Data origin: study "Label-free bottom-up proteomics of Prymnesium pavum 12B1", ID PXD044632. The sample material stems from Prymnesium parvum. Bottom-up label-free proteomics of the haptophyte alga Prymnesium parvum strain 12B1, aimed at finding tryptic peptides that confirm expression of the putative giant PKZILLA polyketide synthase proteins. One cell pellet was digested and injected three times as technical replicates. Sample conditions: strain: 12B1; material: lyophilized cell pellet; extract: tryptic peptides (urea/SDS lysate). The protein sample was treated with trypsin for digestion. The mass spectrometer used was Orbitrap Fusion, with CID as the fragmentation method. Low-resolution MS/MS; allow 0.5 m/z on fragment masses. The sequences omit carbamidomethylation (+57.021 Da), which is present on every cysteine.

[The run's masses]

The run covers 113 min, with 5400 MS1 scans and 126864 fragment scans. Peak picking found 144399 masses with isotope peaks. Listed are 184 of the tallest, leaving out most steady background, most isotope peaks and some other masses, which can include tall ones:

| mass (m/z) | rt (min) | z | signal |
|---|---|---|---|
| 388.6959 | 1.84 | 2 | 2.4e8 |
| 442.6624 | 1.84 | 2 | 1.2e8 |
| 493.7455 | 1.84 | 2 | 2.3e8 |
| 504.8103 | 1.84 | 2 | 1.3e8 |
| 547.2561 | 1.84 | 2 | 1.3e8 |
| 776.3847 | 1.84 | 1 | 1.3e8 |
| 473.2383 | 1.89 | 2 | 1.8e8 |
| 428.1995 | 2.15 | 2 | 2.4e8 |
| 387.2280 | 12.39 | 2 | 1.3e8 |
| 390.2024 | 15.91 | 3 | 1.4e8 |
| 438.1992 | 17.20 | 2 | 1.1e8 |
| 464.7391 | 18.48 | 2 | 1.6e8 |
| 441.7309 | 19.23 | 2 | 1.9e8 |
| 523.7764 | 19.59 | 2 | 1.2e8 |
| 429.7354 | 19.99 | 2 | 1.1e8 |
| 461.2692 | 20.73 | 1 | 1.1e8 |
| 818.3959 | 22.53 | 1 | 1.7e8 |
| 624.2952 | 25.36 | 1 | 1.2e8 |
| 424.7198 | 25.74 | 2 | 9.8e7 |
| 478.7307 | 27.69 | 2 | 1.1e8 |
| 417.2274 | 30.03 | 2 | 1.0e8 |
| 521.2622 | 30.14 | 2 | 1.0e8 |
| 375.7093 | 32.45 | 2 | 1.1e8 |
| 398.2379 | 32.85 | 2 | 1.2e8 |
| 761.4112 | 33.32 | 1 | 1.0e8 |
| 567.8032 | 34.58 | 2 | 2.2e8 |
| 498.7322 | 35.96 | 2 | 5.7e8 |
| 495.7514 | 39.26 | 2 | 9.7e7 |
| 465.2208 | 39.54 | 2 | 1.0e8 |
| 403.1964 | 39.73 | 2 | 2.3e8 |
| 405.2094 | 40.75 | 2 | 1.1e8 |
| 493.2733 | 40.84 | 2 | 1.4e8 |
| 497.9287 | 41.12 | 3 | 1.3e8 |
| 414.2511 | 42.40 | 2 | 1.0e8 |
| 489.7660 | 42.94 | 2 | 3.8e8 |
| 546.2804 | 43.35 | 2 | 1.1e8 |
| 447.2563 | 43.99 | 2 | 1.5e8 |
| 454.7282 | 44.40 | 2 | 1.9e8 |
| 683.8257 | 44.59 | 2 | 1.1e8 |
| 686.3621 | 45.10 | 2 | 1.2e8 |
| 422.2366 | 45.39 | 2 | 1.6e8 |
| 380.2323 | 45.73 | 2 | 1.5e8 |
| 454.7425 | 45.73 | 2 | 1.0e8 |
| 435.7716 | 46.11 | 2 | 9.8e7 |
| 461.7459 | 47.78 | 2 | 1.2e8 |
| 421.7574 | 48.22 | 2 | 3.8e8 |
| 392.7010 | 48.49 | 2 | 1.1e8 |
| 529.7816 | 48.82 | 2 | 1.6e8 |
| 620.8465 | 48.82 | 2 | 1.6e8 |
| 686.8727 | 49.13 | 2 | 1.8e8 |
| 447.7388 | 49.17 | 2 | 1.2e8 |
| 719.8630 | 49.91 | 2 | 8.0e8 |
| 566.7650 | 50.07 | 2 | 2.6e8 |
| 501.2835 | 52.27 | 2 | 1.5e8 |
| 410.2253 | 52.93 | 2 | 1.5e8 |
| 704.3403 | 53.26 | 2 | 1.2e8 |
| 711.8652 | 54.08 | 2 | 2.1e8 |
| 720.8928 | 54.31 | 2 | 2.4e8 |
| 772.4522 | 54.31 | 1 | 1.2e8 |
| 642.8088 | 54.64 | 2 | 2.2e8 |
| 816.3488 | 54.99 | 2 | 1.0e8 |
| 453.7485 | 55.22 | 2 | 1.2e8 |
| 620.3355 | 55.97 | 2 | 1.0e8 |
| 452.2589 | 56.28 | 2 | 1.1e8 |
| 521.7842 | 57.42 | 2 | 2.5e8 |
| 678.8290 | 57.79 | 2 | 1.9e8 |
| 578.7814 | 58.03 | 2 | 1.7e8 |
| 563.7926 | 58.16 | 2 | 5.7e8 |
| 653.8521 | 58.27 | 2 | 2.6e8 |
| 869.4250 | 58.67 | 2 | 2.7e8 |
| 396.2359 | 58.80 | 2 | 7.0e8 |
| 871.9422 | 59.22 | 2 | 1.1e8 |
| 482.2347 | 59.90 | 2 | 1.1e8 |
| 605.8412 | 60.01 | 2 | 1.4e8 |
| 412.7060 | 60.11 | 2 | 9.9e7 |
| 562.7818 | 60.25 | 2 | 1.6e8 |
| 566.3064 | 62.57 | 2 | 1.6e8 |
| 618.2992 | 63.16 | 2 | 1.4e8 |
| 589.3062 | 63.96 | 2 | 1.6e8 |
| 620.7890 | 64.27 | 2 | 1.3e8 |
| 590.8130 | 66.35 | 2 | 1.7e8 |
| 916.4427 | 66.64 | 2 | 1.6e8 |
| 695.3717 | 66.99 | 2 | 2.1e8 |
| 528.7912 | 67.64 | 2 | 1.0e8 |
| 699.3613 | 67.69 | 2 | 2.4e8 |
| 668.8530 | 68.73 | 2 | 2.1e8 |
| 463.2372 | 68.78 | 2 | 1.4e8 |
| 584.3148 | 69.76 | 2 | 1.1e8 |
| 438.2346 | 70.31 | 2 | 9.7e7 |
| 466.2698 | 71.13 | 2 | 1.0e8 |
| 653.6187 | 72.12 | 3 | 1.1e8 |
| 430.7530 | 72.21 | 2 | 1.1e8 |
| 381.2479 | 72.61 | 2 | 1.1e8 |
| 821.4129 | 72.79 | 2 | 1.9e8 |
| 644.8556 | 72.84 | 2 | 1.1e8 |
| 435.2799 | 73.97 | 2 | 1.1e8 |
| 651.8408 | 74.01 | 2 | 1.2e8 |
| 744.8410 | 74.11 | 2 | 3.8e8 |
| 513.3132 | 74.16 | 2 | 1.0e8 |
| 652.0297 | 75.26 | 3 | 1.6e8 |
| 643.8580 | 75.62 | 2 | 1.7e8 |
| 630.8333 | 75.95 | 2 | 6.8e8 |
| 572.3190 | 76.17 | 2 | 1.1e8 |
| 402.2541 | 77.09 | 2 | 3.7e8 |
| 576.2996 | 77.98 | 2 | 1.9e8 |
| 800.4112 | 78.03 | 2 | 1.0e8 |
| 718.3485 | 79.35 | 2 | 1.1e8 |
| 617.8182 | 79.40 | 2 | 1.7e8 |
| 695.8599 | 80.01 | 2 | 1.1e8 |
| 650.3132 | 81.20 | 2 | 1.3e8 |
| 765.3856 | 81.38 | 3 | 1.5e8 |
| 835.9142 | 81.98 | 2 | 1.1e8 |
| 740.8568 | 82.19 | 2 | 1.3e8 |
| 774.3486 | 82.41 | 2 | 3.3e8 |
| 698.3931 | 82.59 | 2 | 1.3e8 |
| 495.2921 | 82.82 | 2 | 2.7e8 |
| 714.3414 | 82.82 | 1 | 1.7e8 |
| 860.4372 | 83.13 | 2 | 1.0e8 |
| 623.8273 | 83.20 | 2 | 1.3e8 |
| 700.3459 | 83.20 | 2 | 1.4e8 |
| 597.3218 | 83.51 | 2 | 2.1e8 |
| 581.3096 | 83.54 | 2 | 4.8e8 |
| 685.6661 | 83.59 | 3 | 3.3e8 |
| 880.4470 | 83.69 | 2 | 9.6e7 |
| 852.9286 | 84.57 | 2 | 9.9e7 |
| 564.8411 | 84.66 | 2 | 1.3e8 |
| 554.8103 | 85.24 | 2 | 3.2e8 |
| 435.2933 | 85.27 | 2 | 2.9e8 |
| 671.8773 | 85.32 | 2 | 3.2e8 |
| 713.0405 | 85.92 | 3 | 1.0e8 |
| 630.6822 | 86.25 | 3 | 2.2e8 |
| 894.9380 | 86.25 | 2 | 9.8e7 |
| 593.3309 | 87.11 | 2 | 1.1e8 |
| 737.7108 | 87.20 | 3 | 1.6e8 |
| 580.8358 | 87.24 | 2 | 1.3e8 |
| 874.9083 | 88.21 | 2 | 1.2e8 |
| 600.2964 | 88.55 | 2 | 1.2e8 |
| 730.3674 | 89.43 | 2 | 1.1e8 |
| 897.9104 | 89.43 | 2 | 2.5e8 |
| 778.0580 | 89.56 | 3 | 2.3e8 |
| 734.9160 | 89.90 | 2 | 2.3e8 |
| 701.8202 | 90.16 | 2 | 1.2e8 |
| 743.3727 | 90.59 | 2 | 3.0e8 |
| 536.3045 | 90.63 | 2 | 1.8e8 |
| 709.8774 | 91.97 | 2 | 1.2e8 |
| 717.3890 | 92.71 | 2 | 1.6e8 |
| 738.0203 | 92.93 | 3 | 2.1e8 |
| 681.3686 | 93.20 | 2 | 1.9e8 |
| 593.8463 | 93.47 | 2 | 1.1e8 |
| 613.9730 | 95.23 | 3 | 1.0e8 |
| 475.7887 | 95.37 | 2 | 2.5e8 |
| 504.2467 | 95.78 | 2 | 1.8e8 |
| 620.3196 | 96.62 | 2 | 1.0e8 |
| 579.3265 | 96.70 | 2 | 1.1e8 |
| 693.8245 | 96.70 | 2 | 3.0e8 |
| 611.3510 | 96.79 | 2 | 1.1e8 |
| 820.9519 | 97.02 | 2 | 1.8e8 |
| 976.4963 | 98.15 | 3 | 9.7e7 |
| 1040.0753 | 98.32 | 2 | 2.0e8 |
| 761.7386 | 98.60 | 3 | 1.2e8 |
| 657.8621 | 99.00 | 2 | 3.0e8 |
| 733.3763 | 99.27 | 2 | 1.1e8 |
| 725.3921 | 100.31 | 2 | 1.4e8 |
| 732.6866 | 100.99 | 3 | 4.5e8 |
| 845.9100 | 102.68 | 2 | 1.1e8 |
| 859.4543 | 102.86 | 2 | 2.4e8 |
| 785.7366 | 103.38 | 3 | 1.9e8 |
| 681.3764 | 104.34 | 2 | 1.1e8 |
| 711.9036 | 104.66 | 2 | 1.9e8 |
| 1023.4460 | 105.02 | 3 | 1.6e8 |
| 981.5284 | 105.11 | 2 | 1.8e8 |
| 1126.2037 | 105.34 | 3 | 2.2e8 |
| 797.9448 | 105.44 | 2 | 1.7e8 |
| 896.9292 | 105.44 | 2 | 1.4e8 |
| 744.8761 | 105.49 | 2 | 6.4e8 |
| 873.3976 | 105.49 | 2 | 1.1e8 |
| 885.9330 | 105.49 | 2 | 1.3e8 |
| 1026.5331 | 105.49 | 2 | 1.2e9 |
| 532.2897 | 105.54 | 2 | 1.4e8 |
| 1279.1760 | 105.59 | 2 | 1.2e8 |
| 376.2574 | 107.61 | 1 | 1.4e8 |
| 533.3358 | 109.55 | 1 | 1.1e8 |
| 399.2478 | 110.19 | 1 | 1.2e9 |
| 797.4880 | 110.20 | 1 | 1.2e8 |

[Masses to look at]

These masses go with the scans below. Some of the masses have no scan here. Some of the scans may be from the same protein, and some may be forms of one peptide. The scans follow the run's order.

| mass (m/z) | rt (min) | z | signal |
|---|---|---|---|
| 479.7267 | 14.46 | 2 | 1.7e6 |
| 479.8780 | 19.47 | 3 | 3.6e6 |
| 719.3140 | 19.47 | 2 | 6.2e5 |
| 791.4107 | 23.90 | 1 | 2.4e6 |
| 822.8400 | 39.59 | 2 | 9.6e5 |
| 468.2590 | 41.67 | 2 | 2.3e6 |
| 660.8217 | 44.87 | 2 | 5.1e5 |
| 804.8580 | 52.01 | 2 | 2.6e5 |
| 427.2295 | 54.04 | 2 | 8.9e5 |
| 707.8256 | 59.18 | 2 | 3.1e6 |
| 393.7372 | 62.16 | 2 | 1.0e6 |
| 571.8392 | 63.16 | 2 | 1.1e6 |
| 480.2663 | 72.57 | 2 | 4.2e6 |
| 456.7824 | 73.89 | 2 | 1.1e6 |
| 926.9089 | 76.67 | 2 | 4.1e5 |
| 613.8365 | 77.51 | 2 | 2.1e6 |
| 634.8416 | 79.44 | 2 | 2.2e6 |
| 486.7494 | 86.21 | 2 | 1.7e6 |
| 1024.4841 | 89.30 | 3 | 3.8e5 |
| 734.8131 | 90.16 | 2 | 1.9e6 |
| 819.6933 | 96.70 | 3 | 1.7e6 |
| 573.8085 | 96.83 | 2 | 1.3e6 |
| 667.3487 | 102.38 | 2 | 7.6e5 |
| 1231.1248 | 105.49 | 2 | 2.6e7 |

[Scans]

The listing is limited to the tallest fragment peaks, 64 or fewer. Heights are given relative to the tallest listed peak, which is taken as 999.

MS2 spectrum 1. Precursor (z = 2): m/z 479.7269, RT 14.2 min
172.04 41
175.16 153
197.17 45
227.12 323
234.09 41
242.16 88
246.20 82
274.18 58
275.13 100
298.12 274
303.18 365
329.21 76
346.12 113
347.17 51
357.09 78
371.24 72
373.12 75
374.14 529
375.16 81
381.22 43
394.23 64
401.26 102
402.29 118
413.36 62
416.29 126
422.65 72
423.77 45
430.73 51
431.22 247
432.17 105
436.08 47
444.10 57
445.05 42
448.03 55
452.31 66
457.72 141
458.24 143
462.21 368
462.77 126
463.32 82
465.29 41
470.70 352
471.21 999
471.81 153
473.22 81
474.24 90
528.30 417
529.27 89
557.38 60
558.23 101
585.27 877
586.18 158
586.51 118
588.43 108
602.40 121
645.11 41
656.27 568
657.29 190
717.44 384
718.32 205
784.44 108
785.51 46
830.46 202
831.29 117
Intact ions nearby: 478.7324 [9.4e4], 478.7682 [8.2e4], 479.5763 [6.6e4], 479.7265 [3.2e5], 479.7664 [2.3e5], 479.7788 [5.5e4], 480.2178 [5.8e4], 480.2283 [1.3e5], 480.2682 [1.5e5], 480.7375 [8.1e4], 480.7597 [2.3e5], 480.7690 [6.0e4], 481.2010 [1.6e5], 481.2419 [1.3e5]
Candidate: GGGMAGPQGAR
Reliability: very high
Source protein: RRM domain-containing protein (AB1Y20_008640, A0AB34IS36)
Fragment assignments: 172.04 [b3]; 175.16 [y1]; 246.20 [y2]; 275.13 [a4]; 303.18 [y3]; 346.12 [a5]; 374.14 [b5]; 375.16 [b5 iso1]; 394.23 [y8++]; 431.22 [y4 or b6]; 471.21 [p-H2O++]; 528.30 [y5]; 529.27 [y5 iso1]; 585.27 [y6]; 586.18 [y6 iso1]; 656.27 [y7 or b8]; 784.44 [b10]; 785.51 [b10 iso1]

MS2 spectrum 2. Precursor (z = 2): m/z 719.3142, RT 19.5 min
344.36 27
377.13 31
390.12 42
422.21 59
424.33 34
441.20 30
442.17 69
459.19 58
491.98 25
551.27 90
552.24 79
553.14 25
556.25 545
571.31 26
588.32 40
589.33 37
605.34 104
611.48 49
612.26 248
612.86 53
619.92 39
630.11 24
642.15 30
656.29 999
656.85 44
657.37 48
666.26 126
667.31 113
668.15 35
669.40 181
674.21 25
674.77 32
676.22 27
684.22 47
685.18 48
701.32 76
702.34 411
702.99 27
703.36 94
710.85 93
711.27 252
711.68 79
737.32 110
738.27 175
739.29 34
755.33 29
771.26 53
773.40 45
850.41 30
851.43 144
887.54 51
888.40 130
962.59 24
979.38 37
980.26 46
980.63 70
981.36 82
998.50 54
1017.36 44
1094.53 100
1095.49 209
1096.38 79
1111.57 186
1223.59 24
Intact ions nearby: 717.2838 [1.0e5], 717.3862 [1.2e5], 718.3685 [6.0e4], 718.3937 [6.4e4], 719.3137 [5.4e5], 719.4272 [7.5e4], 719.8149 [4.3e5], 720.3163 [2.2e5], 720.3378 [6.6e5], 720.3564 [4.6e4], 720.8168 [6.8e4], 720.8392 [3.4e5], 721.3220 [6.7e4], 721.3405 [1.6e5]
Candidate: TNKDELADECSR
Reliability: high
Source protein: RRM domain-containing protein (AB1Y20_008640, A0AB34IS36)
Fragment assignments: 344.36 [b3]; 422.21 [y3]; 441.20 [b4-H2O]; 442.17 [b4-NH3]; 459.19 [b4]; 551.27 [y4]; 571.31 [b5-NH3]; 588.32 [b5]; 612.26 [y10++]; 666.26 [y5]; 701.32 [b6]; 737.32 [y6]; 755.33 [b7-NH3]; 850.41 [y7]; 887.54 [b8]; 979.38 [y8]; 998.50 [b9-H2O]; 1094.53 [y9]

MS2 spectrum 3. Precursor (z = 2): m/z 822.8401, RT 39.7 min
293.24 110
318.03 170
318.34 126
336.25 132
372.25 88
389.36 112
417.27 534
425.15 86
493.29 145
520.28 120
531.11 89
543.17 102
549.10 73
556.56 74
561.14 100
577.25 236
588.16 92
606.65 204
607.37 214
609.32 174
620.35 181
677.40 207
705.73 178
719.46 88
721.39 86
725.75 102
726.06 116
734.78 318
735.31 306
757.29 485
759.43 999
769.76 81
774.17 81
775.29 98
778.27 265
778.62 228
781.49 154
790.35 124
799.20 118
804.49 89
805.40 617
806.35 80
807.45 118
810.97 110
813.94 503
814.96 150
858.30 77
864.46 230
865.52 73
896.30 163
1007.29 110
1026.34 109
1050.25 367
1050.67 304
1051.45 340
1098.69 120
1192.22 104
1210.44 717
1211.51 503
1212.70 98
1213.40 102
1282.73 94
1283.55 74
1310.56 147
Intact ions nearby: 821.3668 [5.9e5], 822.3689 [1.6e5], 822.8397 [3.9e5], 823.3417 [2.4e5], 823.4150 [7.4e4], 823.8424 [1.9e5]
Candidate: YATVCGEDETRGESA
Reliability: very high
Source protein: TATA-binding protein interacting (TIP20) domain-containing protein (AB1Y20_016673, A0AB34IEE8)
Fragment assignments: 336.25 [b3]; 417.27 [b4-H2O]; 577.25 [b5-H2O]; 620.35 [y6]; 734.78 [b13++]; 781.49 [b7]; 813.94 [p-H2O++]; 864.46 [y8]; 865.52 [y8 iso1]; 896.30 [b8]; 1007.29 [b9-H2O]; 1050.25 [y10]; 1210.44 [y11]; 1211.51 [y11 iso1]; 1282.73 [b11]; 1283.55 [b11 iso1]

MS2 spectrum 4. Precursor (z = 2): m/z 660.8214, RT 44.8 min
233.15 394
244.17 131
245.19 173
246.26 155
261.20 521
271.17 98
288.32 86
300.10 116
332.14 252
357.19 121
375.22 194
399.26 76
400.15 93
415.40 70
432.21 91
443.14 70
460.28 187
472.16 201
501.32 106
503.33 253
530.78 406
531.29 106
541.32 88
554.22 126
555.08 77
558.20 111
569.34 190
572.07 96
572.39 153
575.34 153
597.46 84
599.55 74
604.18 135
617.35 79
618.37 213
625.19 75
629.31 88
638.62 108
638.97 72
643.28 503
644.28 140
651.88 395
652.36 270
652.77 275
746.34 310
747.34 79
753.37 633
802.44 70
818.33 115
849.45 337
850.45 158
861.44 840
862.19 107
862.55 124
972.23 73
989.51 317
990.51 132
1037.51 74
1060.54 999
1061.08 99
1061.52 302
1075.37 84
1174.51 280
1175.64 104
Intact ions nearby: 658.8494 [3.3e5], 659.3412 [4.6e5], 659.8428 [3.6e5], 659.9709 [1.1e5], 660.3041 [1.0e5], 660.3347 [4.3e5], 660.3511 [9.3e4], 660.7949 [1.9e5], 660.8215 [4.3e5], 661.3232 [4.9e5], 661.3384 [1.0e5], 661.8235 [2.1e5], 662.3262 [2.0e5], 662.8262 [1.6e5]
Candidate: LFAQDQDQEVK
Reliability: very high
Source protein: TATA-binding protein interacting (TIP20) domain-containing protein (AB1Y20_016673, A0AB34IEE8)
Fragment assignments: 233.15 [a2]; 246.26 [y2]; 261.20 [b2]; 332.14 [b3]; 375.22 [y3]; 432.21 [a4]; 443.14 [b4-NH3]; 460.28 [b4]; 503.33 [y4]; 530.78 [y9++]; 558.20 [b5-NH3]; 575.34 [b5]; 618.37 [y5]; 651.88 [p-H2O++]; 746.34 [y6]; 747.34 [y6 iso1]; 818.33 [b7]; 861.44 [y7]; 989.51 [y8]; 990.51 [y8 iso1]; 1060.54 [y9]; 1075.37 [b9]; 1174.51 [b10]; 1175.64 [b10 iso1]

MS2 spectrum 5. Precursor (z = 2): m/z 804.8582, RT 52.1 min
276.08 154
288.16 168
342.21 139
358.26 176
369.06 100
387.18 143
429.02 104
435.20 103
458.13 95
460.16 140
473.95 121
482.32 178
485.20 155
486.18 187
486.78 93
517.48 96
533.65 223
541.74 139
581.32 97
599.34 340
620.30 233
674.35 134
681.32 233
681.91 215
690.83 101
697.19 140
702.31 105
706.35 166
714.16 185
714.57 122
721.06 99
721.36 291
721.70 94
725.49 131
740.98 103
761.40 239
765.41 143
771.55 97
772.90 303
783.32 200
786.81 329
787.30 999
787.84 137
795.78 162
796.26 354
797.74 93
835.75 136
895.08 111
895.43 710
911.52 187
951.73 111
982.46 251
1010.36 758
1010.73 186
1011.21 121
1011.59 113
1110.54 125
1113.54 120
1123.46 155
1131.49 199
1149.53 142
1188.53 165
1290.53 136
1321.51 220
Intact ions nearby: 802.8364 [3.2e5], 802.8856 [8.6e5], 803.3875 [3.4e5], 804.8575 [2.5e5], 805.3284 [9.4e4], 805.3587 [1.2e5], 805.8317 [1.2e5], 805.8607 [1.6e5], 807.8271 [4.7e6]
Candidate: VEEQLDSSTCGDLR
Reliability: very high
Source protein: Peptidase M14 domain-containing protein (AB1Y20_000392, A0AB34K5Q5)
Fragment assignments: 288.16 [y2]; 358.26 [b3]; 460.16 [y4]; 486.18 [b4]; 581.32 [b5-H2O]; 599.34 [b5]; 620.30 [y5]; 690.83 [y12++]; 697.19 [b6-NH3]; 714.16 [b6]; 721.36 [y6]; 783.32 [b7-H2O]; 796.26 [p-H2O++]; 895.43 [y8]; 1010.36 [y9]; 1123.46 [y10]; 1131.49 [b10-H2O]; 1149.53 [b10]; 1188.53 [b11-H2O]; 1321.51 [b12]

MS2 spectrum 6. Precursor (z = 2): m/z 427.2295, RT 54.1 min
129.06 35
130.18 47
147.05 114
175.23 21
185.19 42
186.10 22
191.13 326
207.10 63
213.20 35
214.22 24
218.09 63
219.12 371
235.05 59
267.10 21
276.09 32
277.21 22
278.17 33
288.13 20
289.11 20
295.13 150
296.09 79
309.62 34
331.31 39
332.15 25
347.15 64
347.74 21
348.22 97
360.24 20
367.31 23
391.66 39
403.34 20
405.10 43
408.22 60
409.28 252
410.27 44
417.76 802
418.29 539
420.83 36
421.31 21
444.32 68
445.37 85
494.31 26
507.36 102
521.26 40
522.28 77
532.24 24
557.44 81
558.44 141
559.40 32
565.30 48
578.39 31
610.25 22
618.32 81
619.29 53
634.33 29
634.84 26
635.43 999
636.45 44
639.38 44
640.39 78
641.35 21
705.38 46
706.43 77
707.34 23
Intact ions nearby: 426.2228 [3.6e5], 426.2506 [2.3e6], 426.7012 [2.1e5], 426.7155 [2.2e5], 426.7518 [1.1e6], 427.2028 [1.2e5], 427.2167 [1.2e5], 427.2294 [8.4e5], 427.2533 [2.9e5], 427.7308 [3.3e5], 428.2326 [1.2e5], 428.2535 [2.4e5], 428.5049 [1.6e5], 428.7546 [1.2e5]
Candidate: AFGAFAAAK
Reliability: very high
Source protein: TATA-binding protein interacting (TIP20) domain-containing protein (AB1Y20_016673, A0AB34IEE8)
Fragment assignments: 129.06 [y1-H2O]; 147.05 [y1]; 191.13 [a2]; 218.09 [y2]; 219.12 [b2]; 276.09 [b3]; 347.15 [b4]; 360.24 [y4]; 417.76 [p-H2O++]; 494.31 [b5]; 507.36 [y5]; 565.30 [b6]; 578.39 [y6]; 618.32 [b7-H2O or y7-NH3]; 635.43 [y7]

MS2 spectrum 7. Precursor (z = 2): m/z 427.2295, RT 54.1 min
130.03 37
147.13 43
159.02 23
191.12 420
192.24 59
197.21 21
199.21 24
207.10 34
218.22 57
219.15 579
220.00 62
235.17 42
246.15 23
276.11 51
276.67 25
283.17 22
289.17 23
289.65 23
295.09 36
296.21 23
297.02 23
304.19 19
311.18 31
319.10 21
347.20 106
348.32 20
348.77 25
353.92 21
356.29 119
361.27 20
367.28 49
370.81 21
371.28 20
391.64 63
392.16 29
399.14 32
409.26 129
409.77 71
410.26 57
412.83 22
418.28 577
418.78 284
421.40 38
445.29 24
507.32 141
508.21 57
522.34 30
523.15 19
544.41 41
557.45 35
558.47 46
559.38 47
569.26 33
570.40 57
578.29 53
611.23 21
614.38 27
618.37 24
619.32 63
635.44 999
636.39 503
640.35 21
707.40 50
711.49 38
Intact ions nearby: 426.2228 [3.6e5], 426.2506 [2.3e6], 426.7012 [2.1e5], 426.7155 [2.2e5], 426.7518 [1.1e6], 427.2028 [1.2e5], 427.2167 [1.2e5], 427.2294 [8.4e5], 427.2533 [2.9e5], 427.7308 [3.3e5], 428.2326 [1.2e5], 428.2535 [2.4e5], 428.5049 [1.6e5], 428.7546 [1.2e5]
Same precursor as scan 6 and at about the same time. Recurring here: that scan's b2, b3, b4, y1, y2, y5, y6 and y7.
Candidate: AFGAFAAAK
Reliability: very high
Source protein: TATA-binding protein interacting (TIP20) domain-containing protein (AB1Y20_016673, A0AB34IEE8)
Fragment assignments: 147.13 [y1]; 191.12 [a2]; 218.22 [y2]; 219.15 [b2]; 276.11 [b3]; 289.17 [y3]; 347.20 [b4]; 418.28 [p-H2O++]; 507.32 [y5]; 508.21 [y5 iso1]; 578.29 [y6]; 635.44 [y7]; 707.40 [b8]

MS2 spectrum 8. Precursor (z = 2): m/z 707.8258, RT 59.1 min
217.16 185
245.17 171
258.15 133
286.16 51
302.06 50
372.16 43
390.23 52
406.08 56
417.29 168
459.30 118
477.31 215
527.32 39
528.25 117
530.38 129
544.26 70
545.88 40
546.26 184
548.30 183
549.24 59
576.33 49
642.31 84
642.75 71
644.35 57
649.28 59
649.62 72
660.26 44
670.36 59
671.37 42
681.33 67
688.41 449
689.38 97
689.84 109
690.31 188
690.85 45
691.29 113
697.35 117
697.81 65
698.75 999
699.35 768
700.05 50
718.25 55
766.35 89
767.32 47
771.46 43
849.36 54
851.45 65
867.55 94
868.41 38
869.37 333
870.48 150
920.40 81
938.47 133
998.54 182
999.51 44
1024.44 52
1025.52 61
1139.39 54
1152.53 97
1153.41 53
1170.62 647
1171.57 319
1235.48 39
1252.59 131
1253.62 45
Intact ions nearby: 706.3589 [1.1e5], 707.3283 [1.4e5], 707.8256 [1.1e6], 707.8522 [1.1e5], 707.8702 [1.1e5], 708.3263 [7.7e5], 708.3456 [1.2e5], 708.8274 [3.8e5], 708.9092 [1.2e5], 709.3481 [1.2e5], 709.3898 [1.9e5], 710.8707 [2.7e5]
Candidate: no reliable match

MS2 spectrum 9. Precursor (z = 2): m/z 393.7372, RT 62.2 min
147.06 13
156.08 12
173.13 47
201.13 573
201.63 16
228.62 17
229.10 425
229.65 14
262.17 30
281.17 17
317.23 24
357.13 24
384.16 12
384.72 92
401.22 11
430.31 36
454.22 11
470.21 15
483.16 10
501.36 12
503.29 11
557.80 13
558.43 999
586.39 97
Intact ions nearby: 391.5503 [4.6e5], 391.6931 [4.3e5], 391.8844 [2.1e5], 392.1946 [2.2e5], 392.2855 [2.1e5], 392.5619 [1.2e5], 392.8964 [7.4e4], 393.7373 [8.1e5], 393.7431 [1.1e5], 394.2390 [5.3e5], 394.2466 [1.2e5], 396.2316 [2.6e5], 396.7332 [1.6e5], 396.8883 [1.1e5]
Candidate: DIGAIGLK
Reliability: very high
Source protein: TATA-binding protein interacting (TIP20) domain-containing protein (AB1Y20_016673, A0AB34IEE8)
Fragment assignments: 201.13 [a2]; 229.10 [b2]; 317.23 [y3]; 357.13 [b4]; 384.72 [p-H2O++]; 430.31 [y4]; 558.43 [y6]

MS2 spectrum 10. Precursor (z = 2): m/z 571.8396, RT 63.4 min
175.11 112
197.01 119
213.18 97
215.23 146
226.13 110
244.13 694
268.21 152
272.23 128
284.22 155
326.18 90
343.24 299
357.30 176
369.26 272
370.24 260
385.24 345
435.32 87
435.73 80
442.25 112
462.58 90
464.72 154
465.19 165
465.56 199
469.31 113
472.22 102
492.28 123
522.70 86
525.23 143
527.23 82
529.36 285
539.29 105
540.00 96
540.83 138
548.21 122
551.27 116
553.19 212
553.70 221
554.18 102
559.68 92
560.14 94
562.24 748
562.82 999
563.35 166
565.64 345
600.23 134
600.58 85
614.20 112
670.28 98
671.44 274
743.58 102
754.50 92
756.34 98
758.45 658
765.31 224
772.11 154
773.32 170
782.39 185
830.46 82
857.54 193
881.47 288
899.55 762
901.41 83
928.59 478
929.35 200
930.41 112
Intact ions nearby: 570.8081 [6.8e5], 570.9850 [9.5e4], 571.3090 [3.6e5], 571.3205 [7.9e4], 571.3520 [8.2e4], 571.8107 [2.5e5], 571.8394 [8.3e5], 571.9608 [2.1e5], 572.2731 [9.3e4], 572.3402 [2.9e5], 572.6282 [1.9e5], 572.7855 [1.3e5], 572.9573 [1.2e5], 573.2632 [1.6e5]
Candidate: LTAVSAASVVPK
Reliability: very high
Source protein: TATA-binding protein interacting (TIP20) domain-containing protein (AB1Y20_016673, A0AB34IEE8)
Fragment assignments: 215.23 [b2]; 244.13 [y2]; 268.21 [b3-H2O]; 343.24 [y3]; 357.30 [a4]; 385.24 [b4]; 442.25 [y4]; 472.22 [b5]; 529.36 [y5]; 562.82 [p-H2O++]; 671.44 [y7]; 758.45 [y8]; 857.54 [y9]; 899.55 [b10]; 928.59 [y10]

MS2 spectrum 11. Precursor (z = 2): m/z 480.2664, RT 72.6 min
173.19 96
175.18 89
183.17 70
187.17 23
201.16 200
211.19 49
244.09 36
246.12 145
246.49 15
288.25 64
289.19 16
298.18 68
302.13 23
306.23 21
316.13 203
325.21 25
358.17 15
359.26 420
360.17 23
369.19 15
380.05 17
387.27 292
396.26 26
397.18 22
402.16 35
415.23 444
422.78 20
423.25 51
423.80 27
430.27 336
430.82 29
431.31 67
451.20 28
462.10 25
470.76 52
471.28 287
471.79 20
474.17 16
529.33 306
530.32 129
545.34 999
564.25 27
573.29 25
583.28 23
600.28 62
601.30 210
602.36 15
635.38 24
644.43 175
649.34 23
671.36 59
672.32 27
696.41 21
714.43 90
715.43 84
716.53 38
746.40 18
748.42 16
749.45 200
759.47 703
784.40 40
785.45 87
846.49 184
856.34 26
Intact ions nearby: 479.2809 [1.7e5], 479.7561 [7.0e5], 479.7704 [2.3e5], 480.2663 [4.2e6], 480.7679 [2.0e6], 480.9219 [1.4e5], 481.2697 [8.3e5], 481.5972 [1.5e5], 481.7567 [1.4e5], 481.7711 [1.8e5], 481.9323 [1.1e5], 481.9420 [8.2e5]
Candidate: LSDVWIAR
Reliability: very high
Source protein: RRM domain-containing protein (AB1Y20_008640, A0AB34IS36)
Fragment assignments: 173.19 [a2]; 175.18 [y1]; 183.17 [b2-H2O]; 201.16 [b2]; 246.12 [y2]; 288.25 [a3]; 298.18 [b3-H2O]; 316.13 [b3]; 359.26 [y3]; 360.17 [y3 iso1]; 387.27 [a4]; 415.23 [b4]; 423.80 [y7++]; 471.28 [p-H2O++]; 545.34 [y4]; 573.29 [a5]; 583.28 [b5-H2O]; 601.30 [b5]; 602.36 [b5 iso1]; 644.43 [y5]; 696.41 [b6-H2O]; 714.43 [b6]; 759.47 [y6]; 785.45 [b7]; 846.49 [y7]

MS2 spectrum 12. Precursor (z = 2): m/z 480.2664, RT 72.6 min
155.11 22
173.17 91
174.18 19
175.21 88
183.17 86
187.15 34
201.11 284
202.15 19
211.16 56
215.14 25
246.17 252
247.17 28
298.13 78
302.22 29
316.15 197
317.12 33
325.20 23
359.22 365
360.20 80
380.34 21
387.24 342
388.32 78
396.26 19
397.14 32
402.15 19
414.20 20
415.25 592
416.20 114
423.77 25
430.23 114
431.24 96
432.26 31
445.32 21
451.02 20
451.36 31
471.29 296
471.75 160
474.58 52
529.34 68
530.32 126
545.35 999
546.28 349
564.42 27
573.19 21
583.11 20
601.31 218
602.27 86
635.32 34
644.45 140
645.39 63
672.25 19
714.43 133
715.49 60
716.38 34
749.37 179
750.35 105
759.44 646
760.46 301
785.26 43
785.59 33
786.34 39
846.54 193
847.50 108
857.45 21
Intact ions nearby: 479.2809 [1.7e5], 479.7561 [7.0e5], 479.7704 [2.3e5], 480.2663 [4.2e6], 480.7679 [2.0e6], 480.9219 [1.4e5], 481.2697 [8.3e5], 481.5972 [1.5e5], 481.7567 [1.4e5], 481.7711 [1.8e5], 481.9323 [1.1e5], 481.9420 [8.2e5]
The same precursor as scan 11 and at about the same time. The peaks in common include that scan's y1, y2, y3, y4, y5, y6, y7 and y7++.
Candidate: LSDVWIAR
Reliability: very high
Source protein: RRM domain-containing protein (AB1Y20_008640, A0AB34IS36)
Fragment assignments: 173.17 [a2]; 175.21 [y1]; 183.17 [b2-H2O]; 201.11 [b2]; 246.17 [y2]; 298.13 [b3-H2O]; 316.15 [b3]; 359.22 [y3]; 360.20 [y3 iso1]; 380.34 [y6++]; 397.14 [b4-H2O]; 415.25 [b4]; 416.20 [b4 iso1]; 423.77 [y7++]; 471.29 [p-H2O++]; 545.35 [y4]; 546.28 [y4 iso1]; 601.31 [b5]; 602.27 [b5 iso1]; 644.45 [y5]; 645.39 [y5 iso1]; 714.43 [b6]; 715.49 [b6 iso1]; 759.44 [y6]; 760.46 [y6 iso1]; 785.59 [b7]; 846.54 [y7]; 847.50 [y7 iso1]

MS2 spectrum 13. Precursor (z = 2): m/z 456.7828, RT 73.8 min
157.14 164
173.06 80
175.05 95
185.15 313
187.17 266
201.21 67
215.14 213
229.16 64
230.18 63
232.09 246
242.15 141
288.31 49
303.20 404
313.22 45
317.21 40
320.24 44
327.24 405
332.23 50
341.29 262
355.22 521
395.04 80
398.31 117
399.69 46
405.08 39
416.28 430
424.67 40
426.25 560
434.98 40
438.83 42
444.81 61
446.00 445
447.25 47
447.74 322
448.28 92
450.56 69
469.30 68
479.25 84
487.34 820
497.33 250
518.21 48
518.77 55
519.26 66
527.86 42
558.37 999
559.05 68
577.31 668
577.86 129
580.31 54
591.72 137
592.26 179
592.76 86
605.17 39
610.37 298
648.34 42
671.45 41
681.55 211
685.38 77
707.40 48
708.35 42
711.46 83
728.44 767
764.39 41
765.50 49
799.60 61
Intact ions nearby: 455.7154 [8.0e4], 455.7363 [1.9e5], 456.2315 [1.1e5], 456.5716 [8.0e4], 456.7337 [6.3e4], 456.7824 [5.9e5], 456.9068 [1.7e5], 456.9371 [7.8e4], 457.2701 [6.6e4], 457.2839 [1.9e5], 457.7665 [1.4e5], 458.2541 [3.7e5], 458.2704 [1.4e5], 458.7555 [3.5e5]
Candidate: LAGLAALAGR
Reliability: very high
Source protein: Uncharacterized protein (AB1Y20_003081, A0AB34JB66)
Fragment assignments: 157.14 [a2 or y1-H2O]; 175.05 [y1]; 185.15 [b2]; 215.14 [y2-NH3]; 232.09 [y2]; 242.15 [b3]; 303.20 [y3]; 327.24 [a4]; 355.22 [b4]; 398.31 [y4-H2O or a5]; 416.28 [y4]; 426.25 [b5]; 447.74 [p-H2O++]; 479.25 [b6-H2O]; 487.34 [y5]; 497.33 [b6]; 558.37 [y6]; 610.37 [b7]; 671.45 [y7]; 681.55 [b8]; 711.46 [y8-NH3]; 728.44 [y8]; 799.60 [y9]

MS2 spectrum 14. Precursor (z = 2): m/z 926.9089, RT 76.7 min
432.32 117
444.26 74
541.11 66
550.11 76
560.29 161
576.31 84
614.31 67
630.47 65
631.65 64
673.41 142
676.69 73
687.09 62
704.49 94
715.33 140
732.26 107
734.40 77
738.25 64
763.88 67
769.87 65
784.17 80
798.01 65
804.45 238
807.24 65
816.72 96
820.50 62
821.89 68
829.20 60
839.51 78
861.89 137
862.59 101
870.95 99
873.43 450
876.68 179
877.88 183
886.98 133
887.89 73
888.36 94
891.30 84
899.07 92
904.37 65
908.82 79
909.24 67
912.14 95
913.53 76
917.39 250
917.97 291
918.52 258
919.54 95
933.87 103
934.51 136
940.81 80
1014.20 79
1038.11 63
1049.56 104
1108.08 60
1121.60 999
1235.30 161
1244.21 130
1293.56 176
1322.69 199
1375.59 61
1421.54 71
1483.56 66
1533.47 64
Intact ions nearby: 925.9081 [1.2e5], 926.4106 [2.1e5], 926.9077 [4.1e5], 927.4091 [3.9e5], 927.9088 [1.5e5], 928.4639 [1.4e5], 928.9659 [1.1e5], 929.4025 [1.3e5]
Candidate: LGECASNPGYMLGACPR
Reliability: very high
Source protein: ShKT domain-containing protein (AB1Y20_018258, A0AB34JR98)
Fragment assignments: 432.32 [y3]; 560.29 [y5]; 673.41 [y6]; 715.33 [b7-NH3]; 732.26 [b7]; 804.45 [y7]; 917.97 [p-H2O++]; 1049.56 [b10]; 1121.60 [y10]; 1293.56 [b12]; 1322.69 [y12]; 1375.59 [y13-H2O]; 1421.54 [b14]

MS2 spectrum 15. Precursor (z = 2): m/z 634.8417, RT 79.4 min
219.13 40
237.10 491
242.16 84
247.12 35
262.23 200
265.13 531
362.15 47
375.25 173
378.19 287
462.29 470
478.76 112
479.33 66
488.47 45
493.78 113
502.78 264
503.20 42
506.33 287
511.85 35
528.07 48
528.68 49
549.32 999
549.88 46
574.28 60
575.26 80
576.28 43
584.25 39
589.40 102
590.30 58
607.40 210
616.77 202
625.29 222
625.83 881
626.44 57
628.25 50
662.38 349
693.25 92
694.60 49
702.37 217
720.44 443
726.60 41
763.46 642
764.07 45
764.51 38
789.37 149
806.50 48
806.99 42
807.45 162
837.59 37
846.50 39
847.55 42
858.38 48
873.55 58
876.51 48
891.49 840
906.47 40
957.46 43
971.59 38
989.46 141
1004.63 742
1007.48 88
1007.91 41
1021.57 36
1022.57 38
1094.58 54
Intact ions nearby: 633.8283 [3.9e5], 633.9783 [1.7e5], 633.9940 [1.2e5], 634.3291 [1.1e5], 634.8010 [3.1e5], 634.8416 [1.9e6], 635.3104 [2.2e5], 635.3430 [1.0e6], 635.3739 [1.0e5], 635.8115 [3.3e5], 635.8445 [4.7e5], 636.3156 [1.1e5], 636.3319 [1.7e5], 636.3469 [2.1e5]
Candidate: TYIQTLSSISR
Reliability: very high
Source protein: TATA-binding protein interacting (TIP20) domain-containing protein (AB1Y20_016673, A0AB34IEE8)
Fragment assignments: 237.10 [a2]; 247.12 [b2-H2O]; 262.23 [y2]; 265.13 [b2]; 375.25 [y3]; 378.19 [b3]; 462.29 [y4]; 493.78 [y9-H2O++]; 502.78 [y9++]; 506.33 [b4]; 549.32 [y5]; 589.40 [b5-H2O]; 607.40 [b5]; 625.83 [p-H2O++]; 662.38 [y6]; 702.37 [b6-H2O]; 720.44 [b6]; 763.46 [y7]; 789.37 [b7-H2O]; 807.45 [b7]; 873.55 [y8-H2O]; 876.51 [b8-H2O]; 891.49 [y8]; 989.46 [b9-H2O]; 1004.63 [y9]; 1007.48 [b9]; 1094.58 [b10]

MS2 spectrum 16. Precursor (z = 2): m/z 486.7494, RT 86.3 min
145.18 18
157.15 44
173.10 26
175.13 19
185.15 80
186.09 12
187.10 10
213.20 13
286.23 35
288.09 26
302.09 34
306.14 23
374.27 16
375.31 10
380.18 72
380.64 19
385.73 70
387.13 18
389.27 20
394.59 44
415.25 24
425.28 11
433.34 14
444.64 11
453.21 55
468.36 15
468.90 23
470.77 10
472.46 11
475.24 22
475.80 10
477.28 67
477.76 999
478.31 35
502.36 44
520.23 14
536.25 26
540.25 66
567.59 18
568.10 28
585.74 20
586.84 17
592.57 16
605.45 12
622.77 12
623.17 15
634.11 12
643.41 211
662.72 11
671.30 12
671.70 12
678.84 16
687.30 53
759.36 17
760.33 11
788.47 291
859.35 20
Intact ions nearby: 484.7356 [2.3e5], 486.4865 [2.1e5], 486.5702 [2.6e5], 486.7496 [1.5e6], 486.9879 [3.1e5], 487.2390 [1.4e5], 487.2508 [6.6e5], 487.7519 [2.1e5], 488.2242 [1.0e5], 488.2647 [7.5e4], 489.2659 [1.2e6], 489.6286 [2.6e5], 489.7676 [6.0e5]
Candidate: IATFSFMR
Reliability: very high
Source protein: TATA-binding protein interacting (TIP20) domain-containing protein (AB1Y20_016673, A0AB34IEE8)
Fragment assignments: 185.15 [b2]; 286.23 [b3]; 288.09 [y2-H2O]; 306.14 [y2]; 394.59 [y6++]; 415.25 [b4-H2O]; 453.21 [y3]; 477.76 [p-H2O++]; 502.36 [b5-H2O]; 540.25 [y4]; 687.30 [y5]; 788.47 [y6]; 859.35 [y7]

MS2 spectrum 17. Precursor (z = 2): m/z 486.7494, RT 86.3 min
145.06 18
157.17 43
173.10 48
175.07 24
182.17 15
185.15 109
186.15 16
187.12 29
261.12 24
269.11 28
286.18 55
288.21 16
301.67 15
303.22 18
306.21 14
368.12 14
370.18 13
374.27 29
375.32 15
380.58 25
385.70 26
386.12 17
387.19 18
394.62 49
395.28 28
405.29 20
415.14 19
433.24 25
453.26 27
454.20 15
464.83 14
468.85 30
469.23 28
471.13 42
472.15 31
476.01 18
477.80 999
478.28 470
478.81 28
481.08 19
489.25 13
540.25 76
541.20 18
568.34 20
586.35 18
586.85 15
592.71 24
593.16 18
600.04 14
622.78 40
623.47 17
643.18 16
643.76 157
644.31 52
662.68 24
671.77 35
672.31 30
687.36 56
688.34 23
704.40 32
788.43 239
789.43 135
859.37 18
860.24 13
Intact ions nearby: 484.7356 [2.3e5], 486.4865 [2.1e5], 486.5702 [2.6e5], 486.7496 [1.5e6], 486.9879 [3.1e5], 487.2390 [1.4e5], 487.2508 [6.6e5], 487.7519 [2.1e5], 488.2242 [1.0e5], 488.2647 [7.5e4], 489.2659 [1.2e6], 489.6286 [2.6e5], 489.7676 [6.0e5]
The same precursor as scan 16 and at about the same time. Shared peaks include that scan's b2, b3, y3, y4, y5 and y6.
Candidate: IATFSFMR
Reliability: very high
Source protein: TATA-binding protein interacting (TIP20) domain-containing protein (AB1Y20_016673, A0AB34IEE8)
Fragment assignments: 175.07 [y1]; 185.15 [b2]; 286.18 [b3]; 405.29 [a4]; 433.24 [b4]; 453.26 [y3]; 477.80 [p-H2O++]; 540.25 [y4]; 541.20 [y4 iso1]; 687.36 [y5]; 688.34 [y5 iso1]; 788.43 [y6]; 789.43 [y6 iso1]

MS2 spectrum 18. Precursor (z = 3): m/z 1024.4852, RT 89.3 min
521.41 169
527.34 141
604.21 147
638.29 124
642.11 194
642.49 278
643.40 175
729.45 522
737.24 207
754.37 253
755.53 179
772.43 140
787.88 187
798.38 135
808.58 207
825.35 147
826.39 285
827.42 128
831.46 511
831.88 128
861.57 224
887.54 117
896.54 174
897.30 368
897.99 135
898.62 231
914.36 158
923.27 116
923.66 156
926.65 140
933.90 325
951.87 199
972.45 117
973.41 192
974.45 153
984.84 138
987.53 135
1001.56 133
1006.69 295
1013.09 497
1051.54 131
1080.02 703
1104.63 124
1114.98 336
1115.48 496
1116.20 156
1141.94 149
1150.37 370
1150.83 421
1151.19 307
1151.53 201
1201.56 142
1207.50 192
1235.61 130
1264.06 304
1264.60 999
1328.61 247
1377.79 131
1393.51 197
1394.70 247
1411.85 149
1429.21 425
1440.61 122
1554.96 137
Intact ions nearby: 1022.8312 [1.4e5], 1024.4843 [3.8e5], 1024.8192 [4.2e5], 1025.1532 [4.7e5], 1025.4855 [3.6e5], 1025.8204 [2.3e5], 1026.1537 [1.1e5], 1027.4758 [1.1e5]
Candidate: QSGGSGAGGLAAGQQAISGGQQVMLMHAGMGTR
Reliability: high
Source protein: Uncharacterized protein (AB1Y20_020984, A0AB34JKS7)
Fragment assignments: 521.41 [y5]; 729.45 [y7]; 754.37 [b10-H2O]; 772.43 [b10]; 825.35 [b11-H2O]; 826.39 [b11-NH3]; 827.42 [b11-NH3 iso1]; 887.54 [y17++]; 914.36 [b12]; 923.27 [y18++]; 933.90 [y30+++]; 973.41 [y9]; 984.84 [b23++]; 1104.63 [y10]; 1115.48 [y22++]; 1150.83 [y23++]; 1207.50 [y24++]; 1235.61 [y25++]; 1264.60 [y26++]; 1328.61 [y28++]; 1411.85 [b17]

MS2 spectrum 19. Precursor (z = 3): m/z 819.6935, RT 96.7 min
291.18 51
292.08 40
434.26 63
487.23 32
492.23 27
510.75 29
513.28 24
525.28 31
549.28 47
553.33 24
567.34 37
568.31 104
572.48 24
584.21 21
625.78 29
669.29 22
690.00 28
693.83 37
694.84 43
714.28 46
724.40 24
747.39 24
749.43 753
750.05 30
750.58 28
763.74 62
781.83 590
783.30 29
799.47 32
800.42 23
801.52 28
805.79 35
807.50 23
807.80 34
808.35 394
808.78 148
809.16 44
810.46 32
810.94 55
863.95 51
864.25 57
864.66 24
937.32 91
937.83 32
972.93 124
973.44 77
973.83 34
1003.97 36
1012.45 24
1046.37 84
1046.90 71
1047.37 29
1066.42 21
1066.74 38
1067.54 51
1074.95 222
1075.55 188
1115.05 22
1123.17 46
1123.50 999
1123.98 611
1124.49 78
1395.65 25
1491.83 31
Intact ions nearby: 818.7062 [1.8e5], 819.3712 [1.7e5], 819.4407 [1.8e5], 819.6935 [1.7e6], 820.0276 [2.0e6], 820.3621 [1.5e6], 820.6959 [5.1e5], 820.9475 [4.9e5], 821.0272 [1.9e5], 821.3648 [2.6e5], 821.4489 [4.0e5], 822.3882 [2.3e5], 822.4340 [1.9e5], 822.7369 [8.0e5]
Candidate: NPPGFAFVTFEDDRDAEDCVR
Reliability: very high
Source protein: RRM domain-containing protein (AB1Y20_008640, A0AB34IS36)
Fragment assignments: 291.18 [b3-H2O]; 434.26 [y3]; 513.28 [b5]; 549.28 [y4]; 567.34 [b6-NH3]; 568.31 [y9++]; 584.21 [b6]; 749.43 [y6]; 781.83 [y20+++]; 863.95 [y14++]; 937.32 [y15++]; 972.93 [y16++]; 1012.45 [b18++]; 1046.37 [y17++]; 1074.95 [y18++]; 1123.50 [y19++]

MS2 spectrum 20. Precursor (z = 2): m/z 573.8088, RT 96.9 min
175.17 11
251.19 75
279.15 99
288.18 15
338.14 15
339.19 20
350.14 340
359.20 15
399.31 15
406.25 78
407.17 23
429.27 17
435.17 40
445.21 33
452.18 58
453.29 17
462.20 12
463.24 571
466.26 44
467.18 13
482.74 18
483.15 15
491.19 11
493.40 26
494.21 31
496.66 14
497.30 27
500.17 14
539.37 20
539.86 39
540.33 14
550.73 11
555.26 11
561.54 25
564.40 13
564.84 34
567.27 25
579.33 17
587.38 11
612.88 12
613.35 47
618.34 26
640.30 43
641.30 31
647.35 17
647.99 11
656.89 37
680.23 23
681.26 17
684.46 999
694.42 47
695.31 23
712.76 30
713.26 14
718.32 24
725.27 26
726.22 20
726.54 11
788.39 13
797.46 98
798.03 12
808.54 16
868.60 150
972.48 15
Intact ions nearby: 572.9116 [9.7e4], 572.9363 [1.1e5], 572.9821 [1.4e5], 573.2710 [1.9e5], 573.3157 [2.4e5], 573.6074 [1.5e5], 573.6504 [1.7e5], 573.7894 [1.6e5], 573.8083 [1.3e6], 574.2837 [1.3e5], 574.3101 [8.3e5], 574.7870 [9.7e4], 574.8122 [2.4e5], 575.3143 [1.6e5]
Candidate: DYALPDLALR
Reliability: very high
Source protein: Peptidase M14 domain-containing protein (AB1Y20_000392, A0AB34K5Q5)
Fragment assignments: 251.19 [a2]; 279.15 [b2]; 350.14 [b3]; 435.17 [a4]; 445.21 [b4-H2O]; 463.24 [b4]; 564.84 [p-H2O++]; 684.46 [y6]; 797.46 [y7]; 868.60 [y8]

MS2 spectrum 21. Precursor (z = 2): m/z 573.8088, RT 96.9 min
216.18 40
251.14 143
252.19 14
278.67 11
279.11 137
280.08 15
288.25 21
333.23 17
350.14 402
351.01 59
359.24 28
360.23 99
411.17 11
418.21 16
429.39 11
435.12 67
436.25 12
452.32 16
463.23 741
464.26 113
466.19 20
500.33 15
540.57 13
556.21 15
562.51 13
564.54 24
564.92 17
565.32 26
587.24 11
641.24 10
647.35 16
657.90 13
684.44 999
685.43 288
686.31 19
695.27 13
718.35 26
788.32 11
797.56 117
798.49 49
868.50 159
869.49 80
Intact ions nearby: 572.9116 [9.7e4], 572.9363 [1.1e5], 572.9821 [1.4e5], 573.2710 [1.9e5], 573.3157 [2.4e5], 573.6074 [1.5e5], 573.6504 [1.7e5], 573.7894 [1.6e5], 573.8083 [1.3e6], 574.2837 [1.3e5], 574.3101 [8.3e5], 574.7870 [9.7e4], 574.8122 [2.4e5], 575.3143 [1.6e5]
The same precursor as scan 20 and at about the same time. The peaks in common include that scan's b2, b3, b4, y6, y7 and y8.
Candidate: DYALPDLALR
Reliability: very high
Source protein: Peptidase M14 domain-containing protein (AB1Y20_000392, A0AB34K5Q5)
Fragment assignments: 251.14 [a2]; 279.11 [b2]; 288.25 [y2]; 350.14 [b3]; 351.01 [b3 iso1]; 359.24 [y3]; 463.23 [b4]; 464.26 [b4 iso1]; 684.44 [y6]; 685.43 [y6 iso1]; 797.56 [y7]; 798.49 [y7 iso1]; 868.50 [y8]; 869.49 [y8 iso1]

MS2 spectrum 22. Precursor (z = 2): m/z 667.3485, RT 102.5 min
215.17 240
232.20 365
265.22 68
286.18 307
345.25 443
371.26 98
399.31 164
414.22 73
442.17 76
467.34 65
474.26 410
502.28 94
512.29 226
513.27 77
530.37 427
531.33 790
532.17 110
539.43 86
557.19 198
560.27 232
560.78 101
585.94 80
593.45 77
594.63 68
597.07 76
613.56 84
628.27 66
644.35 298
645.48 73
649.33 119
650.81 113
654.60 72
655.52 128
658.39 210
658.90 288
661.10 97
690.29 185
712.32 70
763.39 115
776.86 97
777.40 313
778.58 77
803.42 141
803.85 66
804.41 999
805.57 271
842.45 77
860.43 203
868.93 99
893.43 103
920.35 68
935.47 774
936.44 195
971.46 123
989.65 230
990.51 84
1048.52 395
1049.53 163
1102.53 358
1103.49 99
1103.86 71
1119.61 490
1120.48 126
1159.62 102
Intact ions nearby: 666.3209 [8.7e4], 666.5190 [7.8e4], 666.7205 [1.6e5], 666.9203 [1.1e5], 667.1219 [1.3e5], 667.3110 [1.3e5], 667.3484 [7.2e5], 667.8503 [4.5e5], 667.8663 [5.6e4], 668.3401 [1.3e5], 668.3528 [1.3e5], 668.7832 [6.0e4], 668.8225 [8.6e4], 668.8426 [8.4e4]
Candidate: TLALMCLGEIGR
Reliability: very high
Source protein: TATA-binding protein interacting (TIP20) domain-containing protein (AB1Y20_016673, A0AB34IEE8)
Fragment assignments: 215.17 [b2]; 232.20 [y2]; 286.18 [b3]; 345.25 [y3]; 371.26 [a4]; 399.31 [b4]; 474.26 [y4]; 502.28 [a5]; 512.29 [b5-H2O]; 530.37 [b5]; 531.33 [y5]; 532.17 [y5 iso1]; 560.27 [y10++]; 644.35 [y6]; 645.48 [y6 iso1]; 658.39 [p-H2O++]; 690.29 [b6]; 803.42 [b7]; 804.41 [y7]; 805.57 [y7 iso1]; 842.45 [b8-H2O]; 860.43 [b8]; 935.47 [y8]; 936.44 [y8 iso1]; 971.46 [b9-H2O]; 989.65 [b9]; 990.51 [b9 iso1]; 1048.52 [y9]; 1049.53 [y9 iso1]; 1102.53 [b10]; 1103.49 [b10 iso1]; 1119.61 [y10]; 1120.48 [y10 iso1]; 1159.62 [b11]

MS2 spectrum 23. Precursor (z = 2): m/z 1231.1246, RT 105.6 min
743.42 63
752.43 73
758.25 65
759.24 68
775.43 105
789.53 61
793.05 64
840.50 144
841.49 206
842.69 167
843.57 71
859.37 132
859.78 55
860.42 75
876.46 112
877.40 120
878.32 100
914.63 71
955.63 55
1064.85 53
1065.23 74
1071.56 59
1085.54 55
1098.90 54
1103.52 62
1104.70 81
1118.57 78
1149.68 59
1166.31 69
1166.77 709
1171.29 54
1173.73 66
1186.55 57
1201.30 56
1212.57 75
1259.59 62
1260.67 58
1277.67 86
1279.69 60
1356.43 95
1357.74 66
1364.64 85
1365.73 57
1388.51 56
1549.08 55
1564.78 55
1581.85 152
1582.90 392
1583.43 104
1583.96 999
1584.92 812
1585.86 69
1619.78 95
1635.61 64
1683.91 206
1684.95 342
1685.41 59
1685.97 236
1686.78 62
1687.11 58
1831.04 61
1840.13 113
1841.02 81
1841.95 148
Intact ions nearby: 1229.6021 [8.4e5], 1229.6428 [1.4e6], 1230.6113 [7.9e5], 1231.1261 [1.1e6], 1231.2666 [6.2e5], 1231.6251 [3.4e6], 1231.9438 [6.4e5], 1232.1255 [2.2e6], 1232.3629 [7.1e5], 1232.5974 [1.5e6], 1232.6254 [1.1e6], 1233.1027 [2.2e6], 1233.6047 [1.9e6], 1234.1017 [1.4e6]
Candidate: none found

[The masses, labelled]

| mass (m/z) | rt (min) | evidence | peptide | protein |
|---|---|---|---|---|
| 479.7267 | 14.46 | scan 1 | GGGMAGPQGAR | RRM domain-containing protein (A0AB34IS36) |
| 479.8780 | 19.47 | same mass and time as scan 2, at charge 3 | TNKDELADECSR | RRM domain-containing protein (A0AB34IS36) |
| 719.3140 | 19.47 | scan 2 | TNKDELADECSR | RRM domain-containing protein (A0AB34IS36) |
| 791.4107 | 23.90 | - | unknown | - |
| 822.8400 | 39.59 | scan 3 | YATVCGEDETRGESA | TATA-binding protein interacting (TIP20) domain-containing protein (A0AB34IEE8) |
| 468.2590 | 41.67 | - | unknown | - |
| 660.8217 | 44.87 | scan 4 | LFAQDQDQEVK | TATA-binding protein interacting (TIP20) domain-containing protein (A0AB34IEE8) |
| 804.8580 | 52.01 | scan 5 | VEEQLDSSTCGDLR | Peptidase M14 domain-containing protein (A0AB34K5Q5) |
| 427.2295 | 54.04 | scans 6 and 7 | AFGAFAAAK | TATA-binding protein interacting (TIP20) domain-containing protein (A0AB34IEE8) |
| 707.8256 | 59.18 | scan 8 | unknown | - |
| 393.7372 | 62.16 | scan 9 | DIGAIGLK | TATA-binding protein interacting (TIP20) domain-containing protein (A0AB34IEE8) |
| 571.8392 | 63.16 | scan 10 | LTAVSAASVVPK | TATA-binding protein interacting (TIP20) domain-containing protein (A0AB34IEE8) |
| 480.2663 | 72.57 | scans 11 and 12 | LSDVWIAR | RRM domain-containing protein (A0AB34IS36) |
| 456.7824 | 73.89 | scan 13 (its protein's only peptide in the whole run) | LAGLAALAGR | Uncharacterized protein (A0AB34JB66) (rests on one peptide) |
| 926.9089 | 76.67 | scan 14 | LGECASNPGYMLGACPR | ShKT domain-containing protein (A0AB34JR98) |
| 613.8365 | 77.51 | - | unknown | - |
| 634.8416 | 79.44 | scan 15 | TYIQTLSSISR | TATA-binding protein interacting (TIP20) domain-containing protein (A0AB34IEE8) |
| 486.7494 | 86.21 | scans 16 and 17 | IATFSFMR | TATA-binding protein interacting (TIP20) domain-containing protein (A0AB34IEE8) |
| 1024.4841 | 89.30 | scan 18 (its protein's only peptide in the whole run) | QSGGSGAGGLAAGQQAISGGQQVMLMHAGMGTR | Uncharacterized protein (A0AB34JKS7) (rests on one peptide) |
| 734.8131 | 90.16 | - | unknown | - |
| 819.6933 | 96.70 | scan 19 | NPPGFAFVTFEDDRDAEDCVR | RRM domain-containing protein (A0AB34IS36) |
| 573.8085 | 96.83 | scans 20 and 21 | DYALPDLALR | Peptidase M14 domain-containing protein (A0AB34K5Q5) |
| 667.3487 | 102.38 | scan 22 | TLALMCLGEIGR | TATA-binding protein interacting (TIP20) domain-containing protein (A0AB34IEE8) |
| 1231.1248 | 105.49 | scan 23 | unknown | - |

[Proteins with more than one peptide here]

- Scans 1, 2, 11, 12 and 19: 4 peptides of RRM domain-containing protein (AB1Y20_008640, A0AB34IS36). These scans cover residues 85-96, 100-128 and 149-159 of its 303 residues.
- Scans 3, 4, 6, 7, 9, 10, 15, 16, 17 and 22: 8 peptides of TATA-binding protein interacting (TIP20) domain-containing protein (AB1Y20_016673, A0AB34IEE8). These scans cover residues 102-109, 227-237, 452-459, 575-585, 630-638, 842-853, 961-972 and 1218-1232 of its 1232 residues.
- Scans 5, 20 and 21: 2 peptides of Peptidase M14 domain-containing protein (AB1Y20_000392, A0AB34K5Q5). These scans cover residues 83-92 and 127-140 of its 418 residues.